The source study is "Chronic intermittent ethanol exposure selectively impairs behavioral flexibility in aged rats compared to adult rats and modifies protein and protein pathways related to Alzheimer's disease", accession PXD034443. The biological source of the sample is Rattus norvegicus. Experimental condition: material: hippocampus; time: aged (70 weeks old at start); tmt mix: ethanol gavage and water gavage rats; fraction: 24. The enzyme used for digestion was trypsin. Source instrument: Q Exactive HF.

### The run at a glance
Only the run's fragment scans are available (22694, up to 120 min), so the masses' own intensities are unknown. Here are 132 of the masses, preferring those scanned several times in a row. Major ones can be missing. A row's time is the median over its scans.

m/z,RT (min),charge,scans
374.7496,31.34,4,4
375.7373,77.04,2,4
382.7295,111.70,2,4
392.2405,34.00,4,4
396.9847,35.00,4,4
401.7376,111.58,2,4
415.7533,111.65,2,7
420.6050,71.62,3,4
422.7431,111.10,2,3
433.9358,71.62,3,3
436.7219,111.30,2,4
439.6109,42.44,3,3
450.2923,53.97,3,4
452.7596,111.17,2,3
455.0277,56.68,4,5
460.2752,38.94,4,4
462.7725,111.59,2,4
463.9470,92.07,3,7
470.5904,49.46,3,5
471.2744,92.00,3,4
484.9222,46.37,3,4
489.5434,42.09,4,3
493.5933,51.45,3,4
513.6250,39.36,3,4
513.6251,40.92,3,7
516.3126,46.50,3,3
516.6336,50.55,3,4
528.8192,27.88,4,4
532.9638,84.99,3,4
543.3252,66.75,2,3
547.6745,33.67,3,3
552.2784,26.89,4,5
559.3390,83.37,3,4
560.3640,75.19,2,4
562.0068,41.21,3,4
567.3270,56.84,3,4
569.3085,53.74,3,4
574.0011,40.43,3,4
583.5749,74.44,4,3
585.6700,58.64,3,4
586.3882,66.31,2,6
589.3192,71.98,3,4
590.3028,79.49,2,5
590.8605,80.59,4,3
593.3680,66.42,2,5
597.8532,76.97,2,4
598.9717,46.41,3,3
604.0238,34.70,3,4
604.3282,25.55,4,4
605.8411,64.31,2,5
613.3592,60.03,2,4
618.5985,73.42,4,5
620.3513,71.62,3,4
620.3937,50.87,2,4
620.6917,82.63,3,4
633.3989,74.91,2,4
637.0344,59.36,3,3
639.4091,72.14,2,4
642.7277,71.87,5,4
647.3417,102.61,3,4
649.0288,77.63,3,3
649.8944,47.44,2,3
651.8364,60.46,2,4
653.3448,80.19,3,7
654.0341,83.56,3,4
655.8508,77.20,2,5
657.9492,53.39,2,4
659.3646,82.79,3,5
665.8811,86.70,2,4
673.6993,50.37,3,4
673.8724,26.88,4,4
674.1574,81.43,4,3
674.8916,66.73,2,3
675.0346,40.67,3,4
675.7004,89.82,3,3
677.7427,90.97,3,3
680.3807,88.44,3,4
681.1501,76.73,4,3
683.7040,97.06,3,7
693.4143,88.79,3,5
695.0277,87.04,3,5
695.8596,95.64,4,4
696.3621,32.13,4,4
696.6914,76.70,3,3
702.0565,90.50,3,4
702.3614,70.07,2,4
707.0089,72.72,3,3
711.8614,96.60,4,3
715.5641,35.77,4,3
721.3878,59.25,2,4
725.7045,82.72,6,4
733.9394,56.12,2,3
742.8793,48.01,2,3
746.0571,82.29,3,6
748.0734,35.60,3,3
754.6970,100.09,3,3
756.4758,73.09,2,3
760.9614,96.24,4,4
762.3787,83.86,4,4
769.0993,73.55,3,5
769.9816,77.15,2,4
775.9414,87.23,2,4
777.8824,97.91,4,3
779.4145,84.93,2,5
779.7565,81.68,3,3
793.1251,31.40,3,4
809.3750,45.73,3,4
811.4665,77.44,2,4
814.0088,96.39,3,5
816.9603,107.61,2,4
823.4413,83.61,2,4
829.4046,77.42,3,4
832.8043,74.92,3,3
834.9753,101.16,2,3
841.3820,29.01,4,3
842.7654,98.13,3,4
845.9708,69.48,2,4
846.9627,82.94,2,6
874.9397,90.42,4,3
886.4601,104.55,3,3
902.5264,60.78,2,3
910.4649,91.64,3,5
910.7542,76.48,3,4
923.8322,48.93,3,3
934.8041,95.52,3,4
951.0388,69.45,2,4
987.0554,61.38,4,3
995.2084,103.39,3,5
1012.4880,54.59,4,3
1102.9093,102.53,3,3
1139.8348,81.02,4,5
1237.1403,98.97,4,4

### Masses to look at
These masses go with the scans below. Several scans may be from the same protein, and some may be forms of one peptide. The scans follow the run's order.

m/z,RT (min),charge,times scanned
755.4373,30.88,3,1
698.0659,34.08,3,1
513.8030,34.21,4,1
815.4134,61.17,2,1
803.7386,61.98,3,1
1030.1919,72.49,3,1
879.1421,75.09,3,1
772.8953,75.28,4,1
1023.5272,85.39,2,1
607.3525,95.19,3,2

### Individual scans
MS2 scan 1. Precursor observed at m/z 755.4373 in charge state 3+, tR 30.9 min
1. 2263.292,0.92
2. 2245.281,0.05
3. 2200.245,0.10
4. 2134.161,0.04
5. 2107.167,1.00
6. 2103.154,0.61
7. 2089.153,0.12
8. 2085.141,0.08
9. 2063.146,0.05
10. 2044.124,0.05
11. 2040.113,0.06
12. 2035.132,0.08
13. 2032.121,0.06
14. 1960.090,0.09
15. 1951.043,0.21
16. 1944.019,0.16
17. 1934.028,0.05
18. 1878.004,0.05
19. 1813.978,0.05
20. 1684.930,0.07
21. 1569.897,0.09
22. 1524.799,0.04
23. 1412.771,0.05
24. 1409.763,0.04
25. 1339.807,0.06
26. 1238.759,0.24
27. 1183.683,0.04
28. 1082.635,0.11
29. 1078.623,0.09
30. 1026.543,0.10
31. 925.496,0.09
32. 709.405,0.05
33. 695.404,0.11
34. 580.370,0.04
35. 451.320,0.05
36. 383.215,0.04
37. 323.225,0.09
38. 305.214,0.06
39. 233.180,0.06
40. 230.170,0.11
Best candidate: FK(tmtpro)DTETPK(tmtpro)EEK(tmtpro) (near certain)
Fragment annotation:
| m/z | ion |
|---|---|
| 451.320 | y1 |
| 709.405 | y3 |
| 1238.759 | y5 |
| 1339.807 | y6 |
| 1569.897 | y8 |
| 695.404 | b3 |
| 925.496 | b5 |
| 1026.543 | b6 |
| 1684.930 | b9 |
| 1813.978 | b10 |
| 305.214 | whole tag |

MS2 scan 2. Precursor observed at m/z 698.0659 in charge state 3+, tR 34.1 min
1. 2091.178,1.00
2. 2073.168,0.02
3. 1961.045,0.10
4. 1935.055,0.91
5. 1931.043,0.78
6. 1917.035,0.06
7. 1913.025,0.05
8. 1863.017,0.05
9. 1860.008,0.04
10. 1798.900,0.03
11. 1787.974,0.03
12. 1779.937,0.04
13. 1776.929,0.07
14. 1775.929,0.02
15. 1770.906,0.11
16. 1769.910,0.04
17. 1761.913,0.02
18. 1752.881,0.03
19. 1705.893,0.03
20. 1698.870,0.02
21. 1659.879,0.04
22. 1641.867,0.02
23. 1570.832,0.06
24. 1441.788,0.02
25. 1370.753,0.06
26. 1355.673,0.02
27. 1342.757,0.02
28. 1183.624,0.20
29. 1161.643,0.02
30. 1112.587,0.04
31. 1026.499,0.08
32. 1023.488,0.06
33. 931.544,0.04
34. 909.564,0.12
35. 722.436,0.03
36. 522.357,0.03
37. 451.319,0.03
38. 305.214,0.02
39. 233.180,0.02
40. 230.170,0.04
Best candidate: (tmtpro)-K(tmtpro)GDAPAAEAEAK(tmtpro) + a sodium ion in place of a proton (+21.982 Da) (site open) (toss-up)
Fragment annotation:
| m/z | ion |
|---|---|
| 451.319 | y1 |
| 522.357 | y2 |
| 722.436 | y4 |
| 1161.643 | y9 |
| 1355.673 | y11 |
| 931.544 | b3 |
| 1370.753 | b8 |
| 1441.788 | b9 |
| 1570.832 | b10 |
| 1641.867 | b11 |
| 1342.757 | a8 |
| 305.214 | whole tag |

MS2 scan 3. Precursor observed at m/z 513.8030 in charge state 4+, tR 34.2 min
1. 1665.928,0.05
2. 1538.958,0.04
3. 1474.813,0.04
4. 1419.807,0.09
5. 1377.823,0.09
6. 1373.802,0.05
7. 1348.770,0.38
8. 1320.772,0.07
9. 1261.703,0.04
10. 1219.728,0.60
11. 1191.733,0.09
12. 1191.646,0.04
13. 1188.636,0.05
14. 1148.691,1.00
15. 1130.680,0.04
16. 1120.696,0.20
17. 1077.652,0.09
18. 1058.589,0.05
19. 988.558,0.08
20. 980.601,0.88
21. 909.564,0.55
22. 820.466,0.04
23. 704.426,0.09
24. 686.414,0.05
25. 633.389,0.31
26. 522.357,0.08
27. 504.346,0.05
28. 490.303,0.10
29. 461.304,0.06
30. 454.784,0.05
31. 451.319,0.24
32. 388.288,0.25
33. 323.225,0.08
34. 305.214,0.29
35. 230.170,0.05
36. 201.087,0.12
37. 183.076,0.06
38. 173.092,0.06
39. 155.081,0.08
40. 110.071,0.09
Best candidate: (tmtpro)-K(tmtpro)GDAPAAEAE(-h2o)AK(tmtpro) (very likely)
Fragment annotation:
| m/z | ion |
|---|---|
| 451.319 | y1 |
| 522.357 | y2 |
| 633.389 | y3 |
| 704.426 | y4 |
| 909.564 | b3 |
| 980.601 | b4 |
| 1077.652 | b5 |
| 1148.691 | b6 |
| 1219.728 | b7 |
| 1348.770 | b8 |
| 1419.807 | b9 |
| 504.346 | y2-H2O |
| 686.414 | y4-H2O |
| 1130.680 | b6-H2O |
| 1120.696 | a6 |
| 1191.733 | a7 |
| 1320.772 | a8 |
| 155.081 | internal AE(-h2o)-CO |
| 173.092 | internal AE-CO |
| 183.076 | internal AE(-h2o) |
| 201.087 | internal AE |
| 305.214 | whole tag |

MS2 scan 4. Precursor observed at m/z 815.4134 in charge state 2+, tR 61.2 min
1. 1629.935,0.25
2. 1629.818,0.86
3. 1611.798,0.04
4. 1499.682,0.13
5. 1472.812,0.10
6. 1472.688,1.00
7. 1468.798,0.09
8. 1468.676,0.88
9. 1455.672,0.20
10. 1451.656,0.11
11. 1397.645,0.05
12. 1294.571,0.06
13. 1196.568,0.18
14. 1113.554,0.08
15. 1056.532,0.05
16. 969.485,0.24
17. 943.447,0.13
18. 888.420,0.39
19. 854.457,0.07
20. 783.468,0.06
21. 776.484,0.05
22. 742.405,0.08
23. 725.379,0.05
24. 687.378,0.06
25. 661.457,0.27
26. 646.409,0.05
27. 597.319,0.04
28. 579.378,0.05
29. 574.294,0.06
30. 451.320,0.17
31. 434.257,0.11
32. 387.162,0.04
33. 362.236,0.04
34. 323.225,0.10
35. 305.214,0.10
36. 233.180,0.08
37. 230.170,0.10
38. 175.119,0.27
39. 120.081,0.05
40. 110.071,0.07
Best candidate: (tmtpro)-EYQW(diox)IGLNDR (very likely)
Fragment annotation:
| m/z | ion |
|---|---|
| 175.119 | y1 |
| 574.294 | y5 |
| 687.378 | y6 |
| 1196.568 | y9 |
| 434.257 | b1 |
| 597.319 | b2 |
| 725.379 | b3 |
| 943.447 | b4 |
| 1056.532 | b5 |
| 1113.554 | b6 |
| 387.162 | y3-NH3 |
| 888.420 | y7-NH3 |
| 1629.818 | precursor |
| 305.214 | whole tag |

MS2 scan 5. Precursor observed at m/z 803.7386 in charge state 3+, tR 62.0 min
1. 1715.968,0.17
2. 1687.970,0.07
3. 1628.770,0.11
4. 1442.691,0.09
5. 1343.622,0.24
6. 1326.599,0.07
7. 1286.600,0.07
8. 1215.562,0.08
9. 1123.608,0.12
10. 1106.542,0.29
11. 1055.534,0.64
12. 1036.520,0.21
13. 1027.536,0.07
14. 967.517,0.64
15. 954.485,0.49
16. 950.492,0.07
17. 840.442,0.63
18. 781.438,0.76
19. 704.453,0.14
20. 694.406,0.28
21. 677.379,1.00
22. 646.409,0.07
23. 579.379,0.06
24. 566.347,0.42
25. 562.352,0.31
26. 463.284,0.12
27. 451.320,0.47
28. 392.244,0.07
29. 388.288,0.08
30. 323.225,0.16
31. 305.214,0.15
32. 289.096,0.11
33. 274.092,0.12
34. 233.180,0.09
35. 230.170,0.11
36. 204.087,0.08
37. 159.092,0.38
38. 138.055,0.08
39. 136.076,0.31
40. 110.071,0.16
Best candidate: (tmtpro)-SAVDYNTC(cam)AGVWSQDK(tmtpro) (near certain)
Fragment annotation:
| m/z | ion |
|---|---|
| 451.320 | y1 |
| 566.347 | y2 |
| 694.406 | y3 |
| 781.438 | y4 |
| 967.517 | y5 |
| 1123.608 | y7 |
| 392.244 | b1 |
| 463.284 | b2 |
| 562.352 | b3 |
| 677.379 | b4 |
| 840.442 | b5 |
| 954.485 | b6 |
| 1055.534 | b7 |
| 1215.562 | b8 |
| 1286.600 | b9 |
| 1343.622 | b10 |
| 1442.691 | b11 |
| 1628.770 | b12 |
| 950.492 | y5-NH3 |
| 1326.599 | b10-NH3 |
| 1027.536 | a7 |
| 289.096 | internal C(cam)AG |
| 136.076 | Y immonium |
| 159.092 | W immonium |
| 305.214 | whole tag |

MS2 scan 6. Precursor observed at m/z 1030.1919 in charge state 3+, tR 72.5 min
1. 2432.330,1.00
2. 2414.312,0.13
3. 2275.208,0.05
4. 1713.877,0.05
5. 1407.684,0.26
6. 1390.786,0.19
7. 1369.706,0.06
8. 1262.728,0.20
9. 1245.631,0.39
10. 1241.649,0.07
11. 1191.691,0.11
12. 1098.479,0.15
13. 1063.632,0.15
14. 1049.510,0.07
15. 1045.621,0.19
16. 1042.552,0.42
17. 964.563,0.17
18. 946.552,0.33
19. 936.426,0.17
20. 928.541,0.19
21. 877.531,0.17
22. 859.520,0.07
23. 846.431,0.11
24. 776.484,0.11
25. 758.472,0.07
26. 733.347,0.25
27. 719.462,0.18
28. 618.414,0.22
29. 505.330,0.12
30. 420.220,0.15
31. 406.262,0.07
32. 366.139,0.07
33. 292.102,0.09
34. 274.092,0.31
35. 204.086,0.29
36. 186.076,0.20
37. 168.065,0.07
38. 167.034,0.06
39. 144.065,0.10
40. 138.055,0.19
Best candidate: (tmtpro)-TVLTGTSVQAQPVLPTDSASR with O-linked sugar of composition HexNAc1Hex1NeuAc1 (+656.228 Da) (unlocalised) (very likely)
Fragment annotation:
| m/z | ion |
|---|---|
| 420.220 | y4 |
| 733.347 | y7 |
| 846.431 | y8 |
| 1042.552 | y10 |
| 1241.649 | y12 |
| 1369.706 | y13 |
| 1713.877 | y17 |
| 406.262 | b1 |
| 505.330 | b2 |
| 618.414 | b3 |
| 719.462 | b4 |
| 776.484 | b5 |
| 877.531 | b6 |
| 964.563 | b7 |
| 1063.632 | b8 |
| 1191.691 | b9 |
| 1262.728 | b10 |
| 1390.786 | b11 |
| 758.472 | b5-H2O |
| 859.520 | b6-H2O |
| 946.552 | b7-H2O |
| 1045.621 | b8-H2O |
| 138.055 | ox HexNAc fragment |
| 144.065 | ox HexNAc fragment |
| 168.065 | ox HexNAc-2H2O |
| 186.076 | ox HexNAc-H2O |
| 204.086 | ox HexNAc |
| 274.092 | ox NeuAc-H2O |
| 292.102 | ox NeuAc |
| 366.139 | ox HexHexNAc |
| 2432.330 | Y0 |

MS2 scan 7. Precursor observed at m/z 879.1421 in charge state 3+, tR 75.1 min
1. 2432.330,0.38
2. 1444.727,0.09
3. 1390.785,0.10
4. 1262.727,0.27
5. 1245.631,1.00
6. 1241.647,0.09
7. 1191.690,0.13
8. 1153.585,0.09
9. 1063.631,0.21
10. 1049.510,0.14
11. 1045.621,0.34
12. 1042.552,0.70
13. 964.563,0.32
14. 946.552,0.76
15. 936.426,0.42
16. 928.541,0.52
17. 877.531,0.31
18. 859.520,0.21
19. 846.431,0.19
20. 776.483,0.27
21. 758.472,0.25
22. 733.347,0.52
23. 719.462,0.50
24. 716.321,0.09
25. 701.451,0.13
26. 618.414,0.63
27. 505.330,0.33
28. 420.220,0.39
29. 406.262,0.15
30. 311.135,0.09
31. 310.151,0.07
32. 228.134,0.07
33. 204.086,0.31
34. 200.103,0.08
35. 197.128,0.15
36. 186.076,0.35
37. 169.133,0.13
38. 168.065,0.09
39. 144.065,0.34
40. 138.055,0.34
Best candidate: (tmtpro)-TVLTGTSVQAQPVLPTDSASR with O-linked sugar of composition HexNAc1 (+203.079 Da); the site is not settled (very likely)
Fragment annotation:
| m/z | ion |
|---|---|
| 420.220 | y4 |
| 733.347 | y7 |
| 846.431 | y8 |
| 1042.552 | y10 |
| 1241.647 | y12 |
| 406.262 | b1 |
| 505.330 | b2 |
| 618.414 | b3 |
| 719.462 | b4 |
| 776.483 | b5 |
| 877.531 | b6 |
| 964.563 | b7 |
| 1063.631 | b8 |
| 1191.690 | b9 |
| 1262.727 | b10 |
| 1390.785 | b11 |
| 716.321 | y7-NH3 |
| 1153.585 | y11-NH3 |
| 701.451 | b4-H2O |
| 758.472 | b5-H2O |
| 859.520 | b6-H2O |
| 946.552 | b7-H2O |
| 1045.621 | b8-H2O |
| 138.055 | ox HexNAc fragment |
| 144.065 | ox HexNAc fragment |
| 168.065 | ox HexNAc-2H2O |
| 186.076 | ox HexNAc-H2O |
| 204.086 | ox HexNAc |
| 2432.330 | Y0 |
| 169.133 | internal PV-CO |
| 197.128 | internal PV |
| 200.103 | internal QA |
| 228.134 | internal VQ |

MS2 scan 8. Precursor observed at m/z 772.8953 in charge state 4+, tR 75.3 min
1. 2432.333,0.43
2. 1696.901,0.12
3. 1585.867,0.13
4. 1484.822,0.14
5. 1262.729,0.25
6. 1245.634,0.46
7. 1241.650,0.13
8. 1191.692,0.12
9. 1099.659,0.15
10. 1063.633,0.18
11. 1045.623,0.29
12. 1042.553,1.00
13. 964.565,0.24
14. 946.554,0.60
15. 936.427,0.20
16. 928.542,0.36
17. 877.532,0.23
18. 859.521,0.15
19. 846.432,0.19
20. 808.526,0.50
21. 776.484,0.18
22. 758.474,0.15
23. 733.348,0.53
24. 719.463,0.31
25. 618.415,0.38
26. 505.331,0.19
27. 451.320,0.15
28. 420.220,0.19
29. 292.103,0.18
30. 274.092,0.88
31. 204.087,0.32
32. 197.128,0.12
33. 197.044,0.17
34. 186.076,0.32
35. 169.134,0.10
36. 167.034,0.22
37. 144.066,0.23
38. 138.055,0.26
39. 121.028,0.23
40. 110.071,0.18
Best candidate: (tmtpro)-TVLTGTSVQAQPVLPTDSASR + O-linked sugar of composition HexNAc1Hex1NeuAc1 (+656.228 Da) (site open) (very likely)
Fragment annotation:
| m/z | ion |
|---|---|
| 420.220 | y4 |
| 733.348 | y7 |
| 846.432 | y8 |
| 1042.553 | y10 |
| 1241.650 | y12 |
| 505.331 | b2 |
| 618.415 | b3 |
| 719.463 | b4 |
| 776.484 | b5 |
| 877.532 | b6 |
| 964.565 | b7 |
| 1063.633 | b8 |
| 1191.692 | b9 |
| 1262.729 | b10 |
| 758.474 | b5-H2O |
| 859.521 | b6-H2O |
| 946.554 | b7-H2O |
| 1045.623 | b8-H2O |
| 138.055 | ox HexNAc fragment |
| 144.066 | ox HexNAc fragment |
| 186.076 | ox HexNAc-H2O |
| 204.087 | ox HexNAc |
| 274.092 | ox NeuAc-H2O |
| 292.103 | ox NeuAc |
| 2432.333 | Y0 |
| 169.134 | internal PV-CO |
| 197.128 | internal PV |

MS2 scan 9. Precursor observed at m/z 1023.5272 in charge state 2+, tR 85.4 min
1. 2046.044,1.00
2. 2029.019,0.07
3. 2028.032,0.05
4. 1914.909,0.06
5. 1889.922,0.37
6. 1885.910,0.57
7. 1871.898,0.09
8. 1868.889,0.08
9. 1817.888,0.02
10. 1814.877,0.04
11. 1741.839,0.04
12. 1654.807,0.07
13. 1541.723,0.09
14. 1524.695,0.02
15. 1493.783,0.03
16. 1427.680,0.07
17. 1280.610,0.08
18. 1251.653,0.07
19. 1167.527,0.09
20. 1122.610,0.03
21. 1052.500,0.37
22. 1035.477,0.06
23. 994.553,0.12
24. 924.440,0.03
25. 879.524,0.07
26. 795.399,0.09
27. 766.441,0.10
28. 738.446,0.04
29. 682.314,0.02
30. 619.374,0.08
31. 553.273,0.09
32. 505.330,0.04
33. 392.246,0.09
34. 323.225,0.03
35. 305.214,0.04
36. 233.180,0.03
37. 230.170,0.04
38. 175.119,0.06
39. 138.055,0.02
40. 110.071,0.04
Best candidate: (tmtpro)-SLNFLDQELEQSYR (near certain)
Fragment annotation:
| m/z | ion |
|---|---|
| 175.119 | y1 |
| 553.273 | y4 |
| 682.314 | y5 |
| 795.399 | y6 |
| 924.440 | y7 |
| 1052.500 | y8 |
| 1167.527 | y9 |
| 1280.610 | y10 |
| 1427.680 | y11 |
| 1541.723 | y12 |
| 1654.807 | y13 |
| 392.246 | b1 |
| 505.330 | b2 |
| 619.374 | b3 |
| 766.441 | b4 |
| 879.524 | b5 |
| 994.553 | b6 |
| 1122.610 | b7 |
| 1251.653 | b8 |
| 1493.783 | b10 |
| 1035.477 | y8-NH3 |
| 1524.695 | y12-NH3 |
| 738.446 | a4 |
| 2046.044 | precursor |
| 305.214 | whole tag |

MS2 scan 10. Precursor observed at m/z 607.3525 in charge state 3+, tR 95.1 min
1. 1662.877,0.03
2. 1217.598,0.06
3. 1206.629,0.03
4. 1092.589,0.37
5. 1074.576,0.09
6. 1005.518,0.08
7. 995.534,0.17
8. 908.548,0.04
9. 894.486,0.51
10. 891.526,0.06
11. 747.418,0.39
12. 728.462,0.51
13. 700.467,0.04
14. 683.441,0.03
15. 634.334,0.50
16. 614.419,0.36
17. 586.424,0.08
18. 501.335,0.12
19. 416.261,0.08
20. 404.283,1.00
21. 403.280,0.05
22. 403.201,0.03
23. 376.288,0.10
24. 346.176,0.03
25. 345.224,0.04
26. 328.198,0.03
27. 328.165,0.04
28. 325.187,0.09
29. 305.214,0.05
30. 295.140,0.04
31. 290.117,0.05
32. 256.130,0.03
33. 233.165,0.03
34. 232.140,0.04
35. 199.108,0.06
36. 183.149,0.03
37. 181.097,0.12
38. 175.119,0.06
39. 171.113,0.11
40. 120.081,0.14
Best candidate: (tmtpro)-VPINPTFISMAIGR (near certain)
Fragment annotation:
| m/z | ion |
|---|---|
| 175.119 | y1 |
| 232.140 | y2 |
| 345.224 | y3 |
| 416.261 | y4 |
| 634.334 | y6 |
| 747.418 | y7 |
| 894.486 | y8 |
| 995.534 | y9 |
| 1092.589 | y10 |
| 1206.629 | y11 |
| 404.283 | b1 |
| 501.335 | b2 |
| 614.419 | b3 |
| 728.462 | b4 |
| 328.198 | y3-NH3 |
| 1074.576 | y10-H2O |
| 908.548 | b6-H2O |
| 376.288 | a1 |
| 586.424 | a3 |
| 700.467 | a4 |
| 171.113 | internal IG |
| 181.097 | internal PT-H2O |
| 199.108 | internal PT |
| 290.117 | internal SMA |
| 325.187 | internal PIN |
| 328.165 | internal PTF-H2O |
| 346.176 | internal PTF |
| 403.201 | internal ISMA |
| 120.081 | F immonium |
| 305.214 | whole tag |

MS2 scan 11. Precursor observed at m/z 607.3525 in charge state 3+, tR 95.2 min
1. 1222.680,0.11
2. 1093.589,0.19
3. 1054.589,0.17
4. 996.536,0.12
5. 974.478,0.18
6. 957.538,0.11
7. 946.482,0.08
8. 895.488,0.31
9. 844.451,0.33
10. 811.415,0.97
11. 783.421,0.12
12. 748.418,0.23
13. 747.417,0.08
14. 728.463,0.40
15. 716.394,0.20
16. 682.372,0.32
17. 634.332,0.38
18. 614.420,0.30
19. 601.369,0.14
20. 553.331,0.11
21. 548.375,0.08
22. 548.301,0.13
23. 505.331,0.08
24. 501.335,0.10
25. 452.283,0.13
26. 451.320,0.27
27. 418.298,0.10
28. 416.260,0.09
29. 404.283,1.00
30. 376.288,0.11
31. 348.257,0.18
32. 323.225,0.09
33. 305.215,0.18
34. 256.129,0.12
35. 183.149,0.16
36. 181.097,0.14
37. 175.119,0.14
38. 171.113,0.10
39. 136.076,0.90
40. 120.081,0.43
The same precursor as scan 10 and at about the same time. The peaks in common include that scan's b1, b2, b3, b4, y1, y4, y6 and y7.
Best candidate: (tmtpro)-VPINPTFISMAIGR (near certain)
Fragment annotation:
| m/z | ion |
|---|---|
| 175.119 | y1 |
| 416.260 | y4 |
| 634.332 | y6 |
| 747.417 | y7 |
| 404.283 | b1 |
| 501.335 | b2 |
| 614.420 | b3 |
| 728.463 | b4 |
| 376.288 | a1 |
| 120.081 | F immonium |
| 305.215 | whole tag |

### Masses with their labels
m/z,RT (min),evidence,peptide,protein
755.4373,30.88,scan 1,FK(tmtpro)DTETPK(tmtpro)EEK(tmtpro),Bcan
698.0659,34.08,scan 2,"(tmtpro)-K(tmtpro)GDAPAAEAEAK(tmtpro), carrying a sodium ion in place of a proton (+21.982 Da) at an undetermined site (only a guess)","Gap43, if the peptide is right"
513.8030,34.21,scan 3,(tmtpro)-K(tmtpro)GDAPAAEAE(-h2o)AK(tmtpro),Gap43
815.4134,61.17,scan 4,(tmtpro)-EYQW(diox)IGLNDR,Bcan
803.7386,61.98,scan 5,(tmtpro)-SAVDYNTC(cam)AGVWSQDK(tmtpro),Ythdf2
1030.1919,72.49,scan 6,"(tmtpro)-TVLTGTSVQAQPVLPTDSASR and O-linked sugar of composition HexNAc1Hex1NeuAc1 (+656.228 Da), position not fixed by the fragments",Bcan
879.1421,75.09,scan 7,(tmtpro)-TVLTGTSVQAQPVLPTDSASR with O-linked sugar of composition HexNAc1 (+203.079 Da) (unlocalised),Bcan
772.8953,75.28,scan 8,"(tmtpro)-TVLTGTSVQAQPVLPTDSASR and O-linked sugar of composition HexNAc1Hex1NeuAc1 (+656.228 Da), position not fixed by the fragments",Bcan
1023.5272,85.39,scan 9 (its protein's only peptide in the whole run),(tmtpro)-SLNFLDQELEQSYR,Adcy9 (rests on one peptide)
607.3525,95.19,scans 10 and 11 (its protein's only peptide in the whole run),(tmtpro)-VPINPTFISMAIGR,Washc5 (rests on one peptide)

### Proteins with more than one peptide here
- Scans 1, 4, 6, 7 and 8: 3 peptides of Brevican core protein (Bcan, P55068). These scans cover residues 454-464, 594-614 and 717-726 of its 883 residues.